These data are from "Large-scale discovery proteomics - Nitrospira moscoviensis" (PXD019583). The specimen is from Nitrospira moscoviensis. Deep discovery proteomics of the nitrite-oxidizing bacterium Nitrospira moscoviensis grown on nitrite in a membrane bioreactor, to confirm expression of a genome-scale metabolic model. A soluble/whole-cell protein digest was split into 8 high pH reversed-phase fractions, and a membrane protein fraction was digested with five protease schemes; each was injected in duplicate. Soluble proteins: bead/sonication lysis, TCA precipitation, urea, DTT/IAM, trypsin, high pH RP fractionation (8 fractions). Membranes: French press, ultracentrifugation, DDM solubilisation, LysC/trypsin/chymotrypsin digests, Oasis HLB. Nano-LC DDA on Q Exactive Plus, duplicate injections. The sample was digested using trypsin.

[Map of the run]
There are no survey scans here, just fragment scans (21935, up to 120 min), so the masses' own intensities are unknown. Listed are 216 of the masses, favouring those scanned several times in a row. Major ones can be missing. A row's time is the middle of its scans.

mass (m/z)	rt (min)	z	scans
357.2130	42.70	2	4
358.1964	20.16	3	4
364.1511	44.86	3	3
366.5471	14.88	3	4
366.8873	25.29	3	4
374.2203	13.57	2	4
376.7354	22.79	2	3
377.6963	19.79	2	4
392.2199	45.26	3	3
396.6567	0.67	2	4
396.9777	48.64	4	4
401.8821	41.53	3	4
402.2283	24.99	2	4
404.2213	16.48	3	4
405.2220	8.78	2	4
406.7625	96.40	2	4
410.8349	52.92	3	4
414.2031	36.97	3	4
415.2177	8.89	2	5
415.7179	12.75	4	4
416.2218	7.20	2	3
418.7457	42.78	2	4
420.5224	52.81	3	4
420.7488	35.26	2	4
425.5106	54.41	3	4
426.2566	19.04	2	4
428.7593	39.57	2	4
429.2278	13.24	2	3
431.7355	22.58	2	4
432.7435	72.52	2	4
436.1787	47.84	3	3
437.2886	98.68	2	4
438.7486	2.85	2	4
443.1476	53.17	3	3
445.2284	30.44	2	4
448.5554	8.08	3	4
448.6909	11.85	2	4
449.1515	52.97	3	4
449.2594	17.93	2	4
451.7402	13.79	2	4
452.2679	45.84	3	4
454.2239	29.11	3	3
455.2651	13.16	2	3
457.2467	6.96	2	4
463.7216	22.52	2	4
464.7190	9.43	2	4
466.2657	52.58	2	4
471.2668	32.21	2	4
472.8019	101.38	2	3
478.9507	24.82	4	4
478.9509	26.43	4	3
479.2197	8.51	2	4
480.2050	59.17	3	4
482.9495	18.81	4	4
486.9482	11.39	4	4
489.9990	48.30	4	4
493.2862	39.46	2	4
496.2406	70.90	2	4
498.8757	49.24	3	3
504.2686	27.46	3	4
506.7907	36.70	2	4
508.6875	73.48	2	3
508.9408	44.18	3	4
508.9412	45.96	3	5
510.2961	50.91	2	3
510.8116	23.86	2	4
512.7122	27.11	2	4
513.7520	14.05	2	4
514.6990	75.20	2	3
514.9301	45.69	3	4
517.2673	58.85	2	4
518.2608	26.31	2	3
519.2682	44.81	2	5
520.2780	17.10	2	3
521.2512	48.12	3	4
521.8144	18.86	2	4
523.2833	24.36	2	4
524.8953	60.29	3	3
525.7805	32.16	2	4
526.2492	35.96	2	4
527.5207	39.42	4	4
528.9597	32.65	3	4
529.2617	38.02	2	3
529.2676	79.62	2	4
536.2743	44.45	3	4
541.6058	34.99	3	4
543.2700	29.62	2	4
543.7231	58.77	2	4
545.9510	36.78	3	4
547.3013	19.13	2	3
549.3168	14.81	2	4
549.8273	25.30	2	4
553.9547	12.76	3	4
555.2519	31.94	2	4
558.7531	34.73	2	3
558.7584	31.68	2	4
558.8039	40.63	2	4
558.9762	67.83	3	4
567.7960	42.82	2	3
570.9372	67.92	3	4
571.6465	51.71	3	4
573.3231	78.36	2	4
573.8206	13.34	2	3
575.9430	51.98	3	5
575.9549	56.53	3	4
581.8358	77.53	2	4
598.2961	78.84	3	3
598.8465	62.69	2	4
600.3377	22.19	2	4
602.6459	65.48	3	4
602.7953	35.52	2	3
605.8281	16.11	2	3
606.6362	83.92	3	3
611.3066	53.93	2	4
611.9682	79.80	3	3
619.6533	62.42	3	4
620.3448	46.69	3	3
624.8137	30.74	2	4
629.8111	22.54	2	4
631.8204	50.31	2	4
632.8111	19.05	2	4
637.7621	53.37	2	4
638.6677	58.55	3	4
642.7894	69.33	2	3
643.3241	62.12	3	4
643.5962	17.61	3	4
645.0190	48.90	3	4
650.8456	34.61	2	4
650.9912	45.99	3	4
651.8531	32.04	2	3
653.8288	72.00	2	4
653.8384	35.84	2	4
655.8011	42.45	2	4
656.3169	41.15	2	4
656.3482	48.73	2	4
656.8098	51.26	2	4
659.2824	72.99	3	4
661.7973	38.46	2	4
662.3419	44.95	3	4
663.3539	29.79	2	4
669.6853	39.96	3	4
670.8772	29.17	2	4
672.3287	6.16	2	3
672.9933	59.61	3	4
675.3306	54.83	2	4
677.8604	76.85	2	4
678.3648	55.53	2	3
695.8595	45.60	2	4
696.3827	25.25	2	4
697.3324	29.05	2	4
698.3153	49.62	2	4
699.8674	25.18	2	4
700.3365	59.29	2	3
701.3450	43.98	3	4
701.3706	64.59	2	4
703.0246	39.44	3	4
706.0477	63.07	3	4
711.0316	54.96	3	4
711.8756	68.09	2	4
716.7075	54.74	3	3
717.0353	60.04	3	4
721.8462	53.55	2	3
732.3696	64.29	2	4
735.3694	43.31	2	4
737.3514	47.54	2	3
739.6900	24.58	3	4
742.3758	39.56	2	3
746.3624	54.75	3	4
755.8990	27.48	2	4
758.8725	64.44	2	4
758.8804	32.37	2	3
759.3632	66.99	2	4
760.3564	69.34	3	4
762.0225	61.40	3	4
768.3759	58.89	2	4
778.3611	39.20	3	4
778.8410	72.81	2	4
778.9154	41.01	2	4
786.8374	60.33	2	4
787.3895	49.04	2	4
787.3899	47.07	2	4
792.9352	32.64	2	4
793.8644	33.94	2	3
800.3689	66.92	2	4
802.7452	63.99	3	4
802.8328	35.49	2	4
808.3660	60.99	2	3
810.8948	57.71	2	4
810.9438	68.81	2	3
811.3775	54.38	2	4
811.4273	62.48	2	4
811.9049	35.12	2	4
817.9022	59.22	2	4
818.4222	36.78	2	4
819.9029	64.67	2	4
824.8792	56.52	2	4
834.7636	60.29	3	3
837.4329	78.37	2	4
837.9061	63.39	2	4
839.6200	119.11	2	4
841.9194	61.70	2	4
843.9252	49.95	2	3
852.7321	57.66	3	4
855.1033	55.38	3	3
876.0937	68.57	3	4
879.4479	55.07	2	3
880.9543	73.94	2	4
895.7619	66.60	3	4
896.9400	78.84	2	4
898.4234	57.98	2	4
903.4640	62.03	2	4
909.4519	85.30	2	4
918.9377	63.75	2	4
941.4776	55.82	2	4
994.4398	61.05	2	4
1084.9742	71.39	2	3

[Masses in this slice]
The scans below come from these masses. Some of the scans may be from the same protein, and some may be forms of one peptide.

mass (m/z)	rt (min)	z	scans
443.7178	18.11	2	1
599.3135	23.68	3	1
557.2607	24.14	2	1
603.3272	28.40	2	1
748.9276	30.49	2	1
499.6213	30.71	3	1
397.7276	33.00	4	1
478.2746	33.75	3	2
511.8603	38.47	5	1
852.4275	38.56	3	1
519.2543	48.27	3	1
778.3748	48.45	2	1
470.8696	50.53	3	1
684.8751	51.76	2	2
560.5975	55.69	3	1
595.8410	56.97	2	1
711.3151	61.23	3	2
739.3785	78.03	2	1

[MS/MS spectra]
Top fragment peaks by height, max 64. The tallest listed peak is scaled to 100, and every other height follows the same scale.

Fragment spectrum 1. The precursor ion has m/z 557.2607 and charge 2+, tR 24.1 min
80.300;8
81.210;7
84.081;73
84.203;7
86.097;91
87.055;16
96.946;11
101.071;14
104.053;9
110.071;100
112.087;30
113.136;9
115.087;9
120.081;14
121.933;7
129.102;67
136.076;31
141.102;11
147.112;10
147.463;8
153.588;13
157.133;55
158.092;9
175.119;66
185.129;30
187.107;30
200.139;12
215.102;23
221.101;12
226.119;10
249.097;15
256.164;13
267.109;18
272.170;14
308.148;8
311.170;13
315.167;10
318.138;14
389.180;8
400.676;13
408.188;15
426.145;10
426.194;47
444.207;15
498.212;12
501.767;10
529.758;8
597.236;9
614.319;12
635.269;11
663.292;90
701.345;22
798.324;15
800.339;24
Interpretation: ALEHPEMMR, good, 90%
Peak identities:
175.119 → y1
663.292 → y5
800.339 → y6
400.676 → y6²⁺
185.129 → b2
226.119 → b4²⁺
158.092 → y1-NH3
157.133 → a2
249.097 → int. EH-H2O
267.109 → int. EH
86.097 → Imm-L/I
104.053 → Imm-M
110.071 → Imm-H
112.087 → Imm-R-NH3

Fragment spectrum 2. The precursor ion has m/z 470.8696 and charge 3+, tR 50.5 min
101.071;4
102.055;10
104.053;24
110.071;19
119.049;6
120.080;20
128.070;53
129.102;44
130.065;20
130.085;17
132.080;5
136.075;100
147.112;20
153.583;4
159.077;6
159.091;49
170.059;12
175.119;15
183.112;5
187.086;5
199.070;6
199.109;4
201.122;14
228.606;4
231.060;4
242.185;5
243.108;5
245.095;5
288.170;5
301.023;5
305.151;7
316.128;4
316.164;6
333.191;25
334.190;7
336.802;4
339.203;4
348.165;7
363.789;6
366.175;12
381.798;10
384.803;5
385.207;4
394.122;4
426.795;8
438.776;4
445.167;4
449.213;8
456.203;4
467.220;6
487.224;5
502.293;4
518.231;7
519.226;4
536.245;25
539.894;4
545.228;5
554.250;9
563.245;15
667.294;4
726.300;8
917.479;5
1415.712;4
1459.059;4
Interpretation: DIHTSMYDDWK, firm, 99%
Peak identities:
147.112 → y1
333.191 → y2
563.245 → y4
726.300 → y5
366.175 → b3
467.220 → b4
554.250 → b5
129.102 → y1-H2O
130.085 → y1-NH3
316.164 → y2-NH3
545.228 → y4-H2O
348.165 → b3-H2O
449.213 → b4-H2O
536.245 → b5-H2O
667.294 → b6-H2O
201.122 → a2
231.060 → int. DD
394.122 → int. YDD
104.053 → Imm-M
110.071 → Imm-H
136.075 → Imm-Y
159.091 → Imm-W

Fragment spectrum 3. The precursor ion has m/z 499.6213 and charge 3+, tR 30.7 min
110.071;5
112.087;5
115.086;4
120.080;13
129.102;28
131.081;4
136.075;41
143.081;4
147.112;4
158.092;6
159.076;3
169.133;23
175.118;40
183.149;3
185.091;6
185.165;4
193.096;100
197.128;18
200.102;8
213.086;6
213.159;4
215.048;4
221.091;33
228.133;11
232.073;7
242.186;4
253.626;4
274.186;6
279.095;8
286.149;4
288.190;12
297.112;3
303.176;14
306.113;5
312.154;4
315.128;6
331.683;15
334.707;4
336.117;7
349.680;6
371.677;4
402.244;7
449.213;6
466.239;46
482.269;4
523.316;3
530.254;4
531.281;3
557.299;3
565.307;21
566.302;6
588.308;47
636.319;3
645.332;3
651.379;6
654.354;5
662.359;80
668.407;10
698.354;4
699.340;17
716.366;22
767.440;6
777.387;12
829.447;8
Interpretation: LKVQAQIQGEQVR, firm, 99%
Peak identities:
175.118 → y1
274.186 → y2
402.244 → y3
531.281 → y4
588.308 → y5
716.366 → y6
829.447 → y7
242.186 → b2
668.407 → b6
334.707 → b6²⁺
158.092 → y1-NH3
698.354 → y6-H2O
699.340 → y6-NH3
349.680 → y6-H2O²⁺
651.379 → b6-NH3
315.128 → int. QGE
112.087 → Imm-R-NH3

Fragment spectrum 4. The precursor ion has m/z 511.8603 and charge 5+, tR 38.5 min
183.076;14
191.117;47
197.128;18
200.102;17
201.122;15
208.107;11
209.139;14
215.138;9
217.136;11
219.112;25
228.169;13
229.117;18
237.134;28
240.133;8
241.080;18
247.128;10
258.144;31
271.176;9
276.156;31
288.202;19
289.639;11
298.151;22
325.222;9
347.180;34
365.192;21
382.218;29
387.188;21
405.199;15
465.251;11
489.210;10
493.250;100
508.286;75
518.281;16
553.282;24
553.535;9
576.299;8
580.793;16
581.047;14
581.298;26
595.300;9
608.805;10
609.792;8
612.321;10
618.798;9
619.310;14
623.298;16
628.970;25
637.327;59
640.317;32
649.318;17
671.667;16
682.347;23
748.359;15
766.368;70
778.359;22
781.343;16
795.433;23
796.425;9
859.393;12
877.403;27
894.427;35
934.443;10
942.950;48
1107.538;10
Interpretation: FAQPVKPGEDRPEPTKEMIEEK, good, 90%
Peak identities:
276.156 → y2
405.199 → y3
518.281 → y4
649.318 → y5
778.359 → y6
894.427 → y15²⁺
942.950 → y16²⁺
628.970 → y16³⁺
671.667 → y17³⁺
219.112 → b2
258.144 → y2-H2O
387.188 → y3-H2O
934.443 → y16-NH3²⁺
766.368 → b14-NH3²⁺
191.117 → a2
325.222 → int. PVK
Likely co-fragmented peptide: HVQQFQEEGYLR, charge 3, m/z 511.92; its peaks: b2 237.134, y2 288.202, b3 365.192, b4 493.250, y4 508.286, y5 637.327, b5 640.317

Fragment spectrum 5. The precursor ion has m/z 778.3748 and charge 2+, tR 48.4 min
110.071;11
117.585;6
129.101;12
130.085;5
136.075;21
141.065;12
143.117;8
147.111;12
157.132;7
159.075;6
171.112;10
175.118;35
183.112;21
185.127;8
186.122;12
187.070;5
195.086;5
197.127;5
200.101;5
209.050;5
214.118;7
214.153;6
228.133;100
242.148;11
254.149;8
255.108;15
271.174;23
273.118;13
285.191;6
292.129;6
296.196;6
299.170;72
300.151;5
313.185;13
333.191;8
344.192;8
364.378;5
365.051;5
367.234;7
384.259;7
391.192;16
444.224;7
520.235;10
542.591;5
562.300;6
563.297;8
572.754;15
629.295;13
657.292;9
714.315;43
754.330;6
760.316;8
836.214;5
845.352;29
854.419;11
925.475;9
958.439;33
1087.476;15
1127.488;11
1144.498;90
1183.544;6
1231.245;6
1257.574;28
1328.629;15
Interpretation: GAVAIGELMGHESER, firm, 99%
Peak identities:
175.118 → y1
391.192 → y3
520.235 → y4
657.292 → y5
714.315 → y6
845.352 → y7
958.439 → y8
1087.476 → y9
1144.498 → y10
572.754 → y10²⁺
1257.574 → y11
629.295 → y11²⁺
1328.629 → y12
228.133 → b3
299.170 → b4
271.174 → a4
143.117 → int. AV-CO
157.132 → int. AI-CO
159.075 → int. GE-CO
171.112 → int. AV
185.127 → int. AI
187.070 → int. GE
195.086 → int. GH
242.148 → int. AVA
110.071 → Imm-H

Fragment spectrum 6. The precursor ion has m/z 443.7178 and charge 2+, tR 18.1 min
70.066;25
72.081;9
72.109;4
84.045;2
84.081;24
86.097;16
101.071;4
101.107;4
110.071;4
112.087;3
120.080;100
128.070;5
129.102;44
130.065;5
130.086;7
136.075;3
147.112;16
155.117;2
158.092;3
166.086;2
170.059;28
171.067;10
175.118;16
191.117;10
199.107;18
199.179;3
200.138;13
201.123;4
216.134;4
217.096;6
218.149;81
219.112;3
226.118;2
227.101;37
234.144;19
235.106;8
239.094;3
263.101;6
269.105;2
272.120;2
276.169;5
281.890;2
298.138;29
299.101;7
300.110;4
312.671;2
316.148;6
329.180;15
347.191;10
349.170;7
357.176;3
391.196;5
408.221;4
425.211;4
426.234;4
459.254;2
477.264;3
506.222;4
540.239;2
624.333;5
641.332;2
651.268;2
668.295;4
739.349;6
Interpretation: FDFKDSK, firm, 99%
Peak identities:
147.112 → y1
234.144 → y2
349.170 → y3
477.264 → y4
624.333 → y5
312.671 → y5²⁺
263.101 → b2
129.102 → y1-H2O
130.086 → y1-NH3
216.134 → y2-H2O
459.254 → y4-H2O
235.106 → a2
391.196 → int. DFK
506.222 → int. DFKD
84.081 → Imm-K-NH3
101.107 → Imm-K
120.080 → Imm-F

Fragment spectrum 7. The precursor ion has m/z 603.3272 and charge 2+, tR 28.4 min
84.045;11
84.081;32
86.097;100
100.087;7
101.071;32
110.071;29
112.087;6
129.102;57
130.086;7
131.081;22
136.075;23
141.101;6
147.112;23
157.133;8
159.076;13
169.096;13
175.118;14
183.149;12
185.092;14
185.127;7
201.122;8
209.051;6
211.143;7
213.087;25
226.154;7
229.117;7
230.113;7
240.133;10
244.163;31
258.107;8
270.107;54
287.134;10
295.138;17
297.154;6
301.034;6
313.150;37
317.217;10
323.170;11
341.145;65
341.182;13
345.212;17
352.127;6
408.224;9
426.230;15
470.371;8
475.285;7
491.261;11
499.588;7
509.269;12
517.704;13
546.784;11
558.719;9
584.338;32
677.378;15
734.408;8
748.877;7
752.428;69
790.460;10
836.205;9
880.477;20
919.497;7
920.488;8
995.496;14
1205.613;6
Interpretation: IPDGAPAPAATPK, firm, 99%
Peak identities:
147.112 → y1
244.163 → y2
345.212 → y3
584.338 → y6
752.428 → y8
880.477 → y10
546.784 → y12²⁺
211.143 → b2
129.102 → y1-H2O
130.086 → y1-NH3
226.154 → y2-H2O
734.408 → y8-H2O
183.149 → a2
240.133 → int. APA
270.107 → int. PDG
297.154 → int. GAPA
341.145 → int. PDGA
341.182 → int. PAAT
408.224 → int. PAPAA
509.269 → int. PAPAAT
84.081 → Imm-K-NH3
86.097 → Imm-L/I

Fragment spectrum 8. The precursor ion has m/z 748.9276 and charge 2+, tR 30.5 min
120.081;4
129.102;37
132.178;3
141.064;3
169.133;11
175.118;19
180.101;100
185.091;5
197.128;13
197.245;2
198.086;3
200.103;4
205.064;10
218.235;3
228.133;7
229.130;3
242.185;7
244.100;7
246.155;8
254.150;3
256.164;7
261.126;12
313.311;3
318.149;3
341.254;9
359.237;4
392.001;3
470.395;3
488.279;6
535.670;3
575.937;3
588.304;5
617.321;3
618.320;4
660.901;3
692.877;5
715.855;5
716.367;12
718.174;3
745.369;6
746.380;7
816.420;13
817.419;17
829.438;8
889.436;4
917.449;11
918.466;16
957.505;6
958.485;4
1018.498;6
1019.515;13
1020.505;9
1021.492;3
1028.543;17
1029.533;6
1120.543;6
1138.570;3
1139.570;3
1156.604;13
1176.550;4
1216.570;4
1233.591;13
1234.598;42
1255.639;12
Same neutral mass as scan 3, at another charge and at about the same time. Recurring here: scan 3's b2, y1, y5 and y6.
Interpretation: LKVQAQIQGEQVR, firm, 98%
Peak identities:
175.118 → y1
588.304 → y5
716.367 → y6
957.505 → y8
1028.543 → y9
1156.604 → y10
242.185 → b2
341.254 → b3
1139.570 → y10-NH3
Likely co-fragmented peptide: LM[Oxidation]GGTTTAQEEIAR, charge 2, m/z 747.36; its peaks: y2 246.155, b2 261.126, b3 318.149, y3 359.237, y4 488.279, y5 617.321, y7 816.420

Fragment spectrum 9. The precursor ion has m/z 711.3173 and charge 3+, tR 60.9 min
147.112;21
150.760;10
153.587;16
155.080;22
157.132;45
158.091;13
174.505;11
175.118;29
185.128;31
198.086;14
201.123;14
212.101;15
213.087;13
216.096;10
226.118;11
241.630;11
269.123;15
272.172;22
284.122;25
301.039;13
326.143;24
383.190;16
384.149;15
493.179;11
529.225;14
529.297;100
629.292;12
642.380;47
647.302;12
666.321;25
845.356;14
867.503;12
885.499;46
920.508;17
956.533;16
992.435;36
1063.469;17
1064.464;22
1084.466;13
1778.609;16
Interpretation: GGGTAVPGNDGWAGGPDGTGFER, good, 90%
Peak identities:
175.118 → y1
226.118 → y3²⁺
666.321 → y6
992.435 → y10
1063.469 → y11
845.356 → y17²⁺
158.091 → y1-NH3
326.143 → b5-H2O
1064.464 → y11+i

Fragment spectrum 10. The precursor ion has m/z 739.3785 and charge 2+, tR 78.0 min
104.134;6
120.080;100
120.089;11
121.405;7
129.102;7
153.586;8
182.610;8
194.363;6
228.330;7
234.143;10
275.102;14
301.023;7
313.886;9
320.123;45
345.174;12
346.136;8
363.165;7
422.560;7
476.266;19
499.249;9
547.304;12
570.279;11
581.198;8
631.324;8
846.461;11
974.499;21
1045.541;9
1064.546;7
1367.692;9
Interpretation: DGFLAGAEAVAIESK, firm, 99%
Peak identities:
234.143 → y2
476.266 → y4
547.304 → y5
846.461 → y8
974.499 → y10
1045.541 → y11
320.123 → b3
129.102 → y1-H2O
345.174 → y3-H2O
120.080 → Imm-F

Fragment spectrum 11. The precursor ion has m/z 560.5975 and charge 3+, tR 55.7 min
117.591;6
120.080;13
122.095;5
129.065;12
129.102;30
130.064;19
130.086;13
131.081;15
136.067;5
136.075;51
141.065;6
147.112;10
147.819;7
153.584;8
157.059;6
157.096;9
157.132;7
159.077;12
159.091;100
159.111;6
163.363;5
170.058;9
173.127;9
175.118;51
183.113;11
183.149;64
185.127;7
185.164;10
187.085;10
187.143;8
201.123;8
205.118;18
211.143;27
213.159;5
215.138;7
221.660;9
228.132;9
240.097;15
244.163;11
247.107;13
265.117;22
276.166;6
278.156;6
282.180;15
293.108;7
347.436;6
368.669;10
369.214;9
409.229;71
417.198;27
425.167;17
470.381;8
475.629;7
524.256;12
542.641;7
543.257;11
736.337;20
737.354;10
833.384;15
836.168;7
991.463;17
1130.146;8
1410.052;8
Interpretation: EYWPIASPPDDPHR, firm, 99%
Peak identities:
175.118 → y1
409.229 → y3
205.118 → y3²⁺
524.256 → y4
736.337 → y6
368.669 → y6²⁺
833.384 → y7
417.198 → y7²⁺
991.463 → y9
293.108 → b2
265.117 → a2
131.081 → int. AS-CO
141.065 → int. AS-H2O
157.132 → int. IA-CO
159.077 → int. AS
183.149 → int. PI-CO
185.127 → int. IA
211.143 → int. PI
282.180 → int. PIA
369.214 → int. PIAS
425.167 → int. PPDD
136.075 → Imm-Y
159.091 → Imm-W

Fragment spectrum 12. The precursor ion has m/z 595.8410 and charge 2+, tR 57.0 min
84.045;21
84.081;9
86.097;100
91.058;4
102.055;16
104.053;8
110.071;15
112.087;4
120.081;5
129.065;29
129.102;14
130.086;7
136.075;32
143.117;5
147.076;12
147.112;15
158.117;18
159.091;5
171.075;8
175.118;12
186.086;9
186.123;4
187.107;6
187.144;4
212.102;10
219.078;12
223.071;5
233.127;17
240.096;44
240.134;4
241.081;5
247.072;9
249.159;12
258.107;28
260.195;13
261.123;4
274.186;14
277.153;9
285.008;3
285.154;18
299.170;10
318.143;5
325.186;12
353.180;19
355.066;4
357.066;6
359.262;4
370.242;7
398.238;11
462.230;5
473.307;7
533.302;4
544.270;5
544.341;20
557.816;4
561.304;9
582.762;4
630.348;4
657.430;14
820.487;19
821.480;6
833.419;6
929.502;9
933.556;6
Interpretation: EQIYIANVIK, firm, 99%
Peak identities:
147.112 → y1
260.195 → y2
359.262 → y3
473.307 → y4
544.341 → y5
657.430 → y6
820.487 → y7
258.107 → b2
129.102 → y1-H2O
130.086 → y1-NH3
240.096 → b2-H2O
241.081 → b2-NH3
353.180 → b3-H2O
102.055 → a1
186.086 → int. AN
249.159 → int. IY-CO
277.153 → int. IY
285.154 → int. ANV
299.170 → int. IAN
398.238 → int. IANV
462.230 → int. YIAN
84.045 → Imm-E-H2O
84.081 → Imm-K-NH3
86.097 → Imm-L/I
136.075 → Imm-Y

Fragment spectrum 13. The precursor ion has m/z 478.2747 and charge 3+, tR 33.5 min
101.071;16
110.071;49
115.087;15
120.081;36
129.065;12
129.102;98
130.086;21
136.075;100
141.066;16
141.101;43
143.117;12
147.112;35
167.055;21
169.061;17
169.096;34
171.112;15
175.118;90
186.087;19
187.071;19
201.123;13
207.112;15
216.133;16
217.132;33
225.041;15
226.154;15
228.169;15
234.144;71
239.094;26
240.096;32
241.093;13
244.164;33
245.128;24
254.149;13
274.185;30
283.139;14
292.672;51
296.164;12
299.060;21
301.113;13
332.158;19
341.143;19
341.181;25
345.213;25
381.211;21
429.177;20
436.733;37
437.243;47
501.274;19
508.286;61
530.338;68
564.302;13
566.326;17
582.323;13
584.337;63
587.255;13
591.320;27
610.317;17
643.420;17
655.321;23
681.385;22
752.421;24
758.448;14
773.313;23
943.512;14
Compared with scan 7, this peptide measures about 227.16 Da heavier. Shared peaks include that scan's y1, y2, y3, y6 and y8.
Interpretation: VKIPDGAPAPAATPK, good, 90%
Peak identities:
147.112 → y1
244.164 → y2
345.213 → y3
584.337 → y6
292.672 → y6²⁺
752.421 → y8
228.169 → b2
681.385 → b7
129.102 → y1-H2O
130.086 → y1-NH3
226.154 → y2-H2O
566.326 → y6-H2O
381.211 → b8-NH3²⁺

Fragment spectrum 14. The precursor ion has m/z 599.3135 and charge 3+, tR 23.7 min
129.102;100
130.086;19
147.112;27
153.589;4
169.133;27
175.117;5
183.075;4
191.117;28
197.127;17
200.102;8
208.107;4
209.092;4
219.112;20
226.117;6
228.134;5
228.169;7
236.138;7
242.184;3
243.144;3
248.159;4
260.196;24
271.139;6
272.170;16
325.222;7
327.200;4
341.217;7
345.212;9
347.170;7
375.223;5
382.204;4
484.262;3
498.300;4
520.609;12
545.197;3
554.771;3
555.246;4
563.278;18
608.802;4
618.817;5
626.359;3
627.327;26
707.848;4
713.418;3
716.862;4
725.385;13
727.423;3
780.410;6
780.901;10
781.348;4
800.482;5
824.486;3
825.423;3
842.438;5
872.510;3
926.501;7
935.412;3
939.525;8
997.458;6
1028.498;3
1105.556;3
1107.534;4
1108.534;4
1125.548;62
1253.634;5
Interpretation: FAQPVKPGEDRPEPTK, firm, 99%
Peak identities:
147.112 → y1
248.159 → y2
345.212 → y3
842.438 → y7
1028.498 → y9
1125.548 → y10
563.278 → y10²⁺
1253.634 → y11
627.327 → y11²⁺
725.385 → y13²⁺
219.112 → b2
347.170 → b3
825.423 → b15²⁺
129.102 → y1-H2O
130.086 → y1-NH3
327.200 → y3-H2O
1107.534 → y10-H2O
1108.534 → y10-NH3
554.771 → y10-NH3²⁺
618.817 → y11-NH3²⁺
780.410 → y14-H2O²⁺
780.901 → y14-NH3²⁺
191.117 → a2
169.133 → int. PV-CO
197.127 → int. PV
200.102 → int. AQ
226.117 → int. QP
228.169 → int. VK
325.222 → int. PVK
555.246 → int. PGEDR

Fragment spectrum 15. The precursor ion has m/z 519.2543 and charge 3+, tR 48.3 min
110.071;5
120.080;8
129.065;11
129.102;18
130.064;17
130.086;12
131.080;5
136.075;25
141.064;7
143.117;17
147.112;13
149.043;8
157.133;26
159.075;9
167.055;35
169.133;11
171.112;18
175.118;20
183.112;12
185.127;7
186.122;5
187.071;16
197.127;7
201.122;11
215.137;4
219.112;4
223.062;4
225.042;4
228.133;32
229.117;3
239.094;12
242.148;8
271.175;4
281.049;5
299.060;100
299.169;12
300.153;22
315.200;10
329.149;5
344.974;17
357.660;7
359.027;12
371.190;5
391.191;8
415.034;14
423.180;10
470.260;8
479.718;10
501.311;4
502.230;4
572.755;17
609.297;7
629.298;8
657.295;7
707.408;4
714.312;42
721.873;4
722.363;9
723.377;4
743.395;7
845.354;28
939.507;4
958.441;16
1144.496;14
The same neutral mass as scan 5, in a different charge state and at about the same time. Recurring here: that scan's y3, y5, y6, y7, y8, y10, y10²⁺ and y11²⁺.
Interpretation: GAVAIGELMGHESER, firm, 99%
Peak identities:
175.118 → y1
391.191 → y3
657.295 → y5
329.149 → y5²⁺
714.312 → y6
357.660 → y6²⁺
845.354 → y7
423.180 → y7²⁺
958.441 → y8
479.718 → y8²⁺
1144.496 → y10
572.755 → y10²⁺
629.298 → y11²⁺
129.065 → b2
228.133 → b3
299.169 → b4
271.175 → a4
242.148 → int. AVA
300.153 → int. IGE
371.190 → int. AIGE
110.071 → Imm-H

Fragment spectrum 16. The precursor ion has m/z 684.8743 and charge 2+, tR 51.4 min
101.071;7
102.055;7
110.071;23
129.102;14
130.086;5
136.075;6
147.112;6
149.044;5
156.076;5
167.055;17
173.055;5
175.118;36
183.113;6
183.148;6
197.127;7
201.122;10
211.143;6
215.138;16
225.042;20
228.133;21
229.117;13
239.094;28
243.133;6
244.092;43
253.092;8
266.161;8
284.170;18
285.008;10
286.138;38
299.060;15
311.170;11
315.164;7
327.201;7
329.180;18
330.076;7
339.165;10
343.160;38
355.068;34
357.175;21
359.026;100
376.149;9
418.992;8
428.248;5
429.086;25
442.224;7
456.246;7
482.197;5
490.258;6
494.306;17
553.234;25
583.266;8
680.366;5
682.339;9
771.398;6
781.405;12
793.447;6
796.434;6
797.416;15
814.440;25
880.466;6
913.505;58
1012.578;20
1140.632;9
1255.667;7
Interpretation: IDGAVVQPVSLDR, firm, 99%
Peak identities:
175.118 → y1
490.258 → y4
814.440 → y7
913.505 → y8
1012.578 → y9
1140.632 → y11
1255.667 → y12
229.117 → b2
286.138 → b3
357.175 → b4
456.246 → b5
796.434 → y7-H2O
797.416 → y7-NH3
339.165 → b4-H2O
201.122 → a2
329.180 → a4
428.248 → a5
228.133 → int. GAV
244.092 → int. DGA
327.201 → int. VVQ
343.160 → int. DGAV
101.071 → Imm-Q
Likely co-fragmented peptide: HDTQAPYDGSALIADPIHK, charge 3, m/z 683.67; its peaks: y1 147.112, b2 253.092, y2 284.170, b4 482.197, y4 494.306, b5 553.234, y6 680.366

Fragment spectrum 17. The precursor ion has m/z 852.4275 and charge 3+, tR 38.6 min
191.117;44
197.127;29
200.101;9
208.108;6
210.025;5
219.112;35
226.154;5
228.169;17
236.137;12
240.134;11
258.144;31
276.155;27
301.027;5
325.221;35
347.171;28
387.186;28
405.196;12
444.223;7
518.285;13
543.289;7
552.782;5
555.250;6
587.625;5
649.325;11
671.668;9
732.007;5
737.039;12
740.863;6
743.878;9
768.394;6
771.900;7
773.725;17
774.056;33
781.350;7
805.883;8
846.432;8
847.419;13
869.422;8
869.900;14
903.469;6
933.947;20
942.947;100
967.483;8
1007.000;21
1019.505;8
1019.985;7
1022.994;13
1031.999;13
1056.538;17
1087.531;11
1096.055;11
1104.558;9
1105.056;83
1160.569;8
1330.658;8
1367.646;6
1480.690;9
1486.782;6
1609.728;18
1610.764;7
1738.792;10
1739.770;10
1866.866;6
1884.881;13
Same neutral mass as scan 4, at another charge and at about the same time. The peaks in common include that scan's b2, y2, y3, y4, y5 and y16²⁺.
Interpretation: FAQPVKPGEDRPEPTKEMIEEK, firm, 99%
Peak identities:
276.155 → y2
405.196 → y3
518.285 → y4
649.325 → y5
1104.558 → y9
552.782 → y9²⁺
1330.658 → y11
1486.782 → y12
743.878 → y12²⁺
1884.881 → y16
942.947 → y16²⁺
1007.000 → y17²⁺
1056.538 → y18²⁺
1105.056 → y19²⁺
737.039 → y19³⁺
219.112 → b2
347.171 → b3
444.223 → b4
543.289 → b5
1019.505 → b18²⁺
258.144 → y2-H2O
387.186 → y3-H2O
1087.531 → y9-NH3
1866.866 → y16-H2O
933.947 → y16-H2O²⁺
1096.055 → y19-H2O²⁺
1160.569 → y20-NH3²⁺
191.117 → a2
846.432 → precursor-H2O³⁺
197.127 → int. PV
200.101 → int. AQ
226.154 → int. KP
228.169 → int. VK
325.221 → int. PVK
555.250 → int. PGEDR

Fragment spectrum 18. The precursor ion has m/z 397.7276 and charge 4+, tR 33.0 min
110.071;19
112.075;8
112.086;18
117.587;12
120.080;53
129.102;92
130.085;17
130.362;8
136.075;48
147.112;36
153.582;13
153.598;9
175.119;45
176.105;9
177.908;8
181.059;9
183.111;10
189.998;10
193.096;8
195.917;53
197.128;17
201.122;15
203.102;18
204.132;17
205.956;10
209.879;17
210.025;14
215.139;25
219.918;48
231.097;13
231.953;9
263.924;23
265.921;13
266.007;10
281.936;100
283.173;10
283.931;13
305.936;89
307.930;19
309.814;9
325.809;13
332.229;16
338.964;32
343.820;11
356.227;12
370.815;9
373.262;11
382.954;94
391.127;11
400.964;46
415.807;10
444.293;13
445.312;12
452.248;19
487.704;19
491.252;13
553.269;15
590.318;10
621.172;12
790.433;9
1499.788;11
Interpretation: VKQVTELTEDIKGK, good, 90%
Peak identities:
147.112 → y1
204.132 → y2
332.229 → y3
445.312 → y4
790.433 → y7
356.227 → b3
129.102 → y1-H2O
130.085 → y1-NH3

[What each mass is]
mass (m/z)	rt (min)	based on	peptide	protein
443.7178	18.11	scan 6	FDFKDSK	Nucleotide-binding protein NITMOv2_0611 (A0A0K2G8W6)
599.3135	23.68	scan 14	FAQPVKPGEDRPEPTK	Uncharacterized protein (A0A0K2GHQ1)
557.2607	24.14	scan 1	ALEHPEMMR	2-dehydropantoate 2-reductase (A0A0K2GDD7)
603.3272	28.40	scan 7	IPDGAPAPAATPK	rsfS
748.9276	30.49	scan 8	LKVQAQIQGEQVR	Nucleotide-binding protein NITMOv2_0611 (A0A0K2G8W6)
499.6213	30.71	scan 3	LKVQAQIQGEQVR	Nucleotide-binding protein NITMOv2_0611 (A0A0K2G8W6)
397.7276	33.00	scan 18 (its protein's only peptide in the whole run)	VKQVTELTEDIKGK	hpt (rests on one peptide)
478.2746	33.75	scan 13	VKIPDGAPAPAATPK	rsfS
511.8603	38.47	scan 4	FAQPVKPGEDRPEPTKEMIEEK	Uncharacterized protein (A0A0K2GHQ1)
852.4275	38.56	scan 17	FAQPVKPGEDRPEPTKEMIEEK	Uncharacterized protein (A0A0K2GHQ1)
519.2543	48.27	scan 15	GAVAIGELMGHESER	2-dehydropantoate 2-reductase (A0A0K2GDD7)
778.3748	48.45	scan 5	GAVAIGELMGHESER	2-dehydropantoate 2-reductase (A0A0K2GDD7)
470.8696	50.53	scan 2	DIHTSMYDDWK	2-dehydropantoate 2-reductase (A0A0K2GDD7)
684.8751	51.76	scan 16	IDGAVVQPVSLDR	2-dehydropantoate 2-reductase (A0A0K2GDD7)
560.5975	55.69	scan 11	EYWPIASPPDDPHR	Phosphodiesterase/alkaline phosphatase D (A0A0K2G8U6)
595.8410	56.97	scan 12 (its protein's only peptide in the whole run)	EQIYIANVIK	udgA (rests on one peptide)
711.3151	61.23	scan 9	GGGTAVPGNDGWAGGPDGTGFER	Phosphodiesterase/alkaline phosphatase D (A0A0K2G8U6)
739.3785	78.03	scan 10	DGFLAGAEAVAIESK	TIGR00266 family protein (A0A0K2GJ25)

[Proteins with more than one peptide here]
- Scans 1, 2, 5, 15 and 16: 4 peptides of 2-dehydropantoate 2-reductase (NITMOv2_2466, A0A0K2GDD7). These scans cover residues 143-157, 206-214, 251-261 and 312-324 of its 450 residues.
- Scans 3, 6 and 8: 2 peptides of Nucleotide-binding protein NITMOv2_0611 (NITMOv2_0611, A0A0K2G8W6). These scans cover residues 33-39 and 122-134 of its 165 residues.
- Scans 4, 14 and 17: 2 peptides of Uncharacterized protein (NITMOv2_4067, A0A0K2GHQ1). These scans cover residues 33-54 of its 137 residues.
- Scans 7 and 13: 2 peptides of Ribosomal silencing factor RsfS (rsfS, A0A0K2G977). These scans cover residues 103-117 of its 131 residues.
- Scans 9 and 11: 2 peptides of Phosphodiesterase/alkaline phosphatase D (NITMOv2_0926, A0A0K2G8U6). These scans cover residues 279-292 and 361-383 of its 491 residues.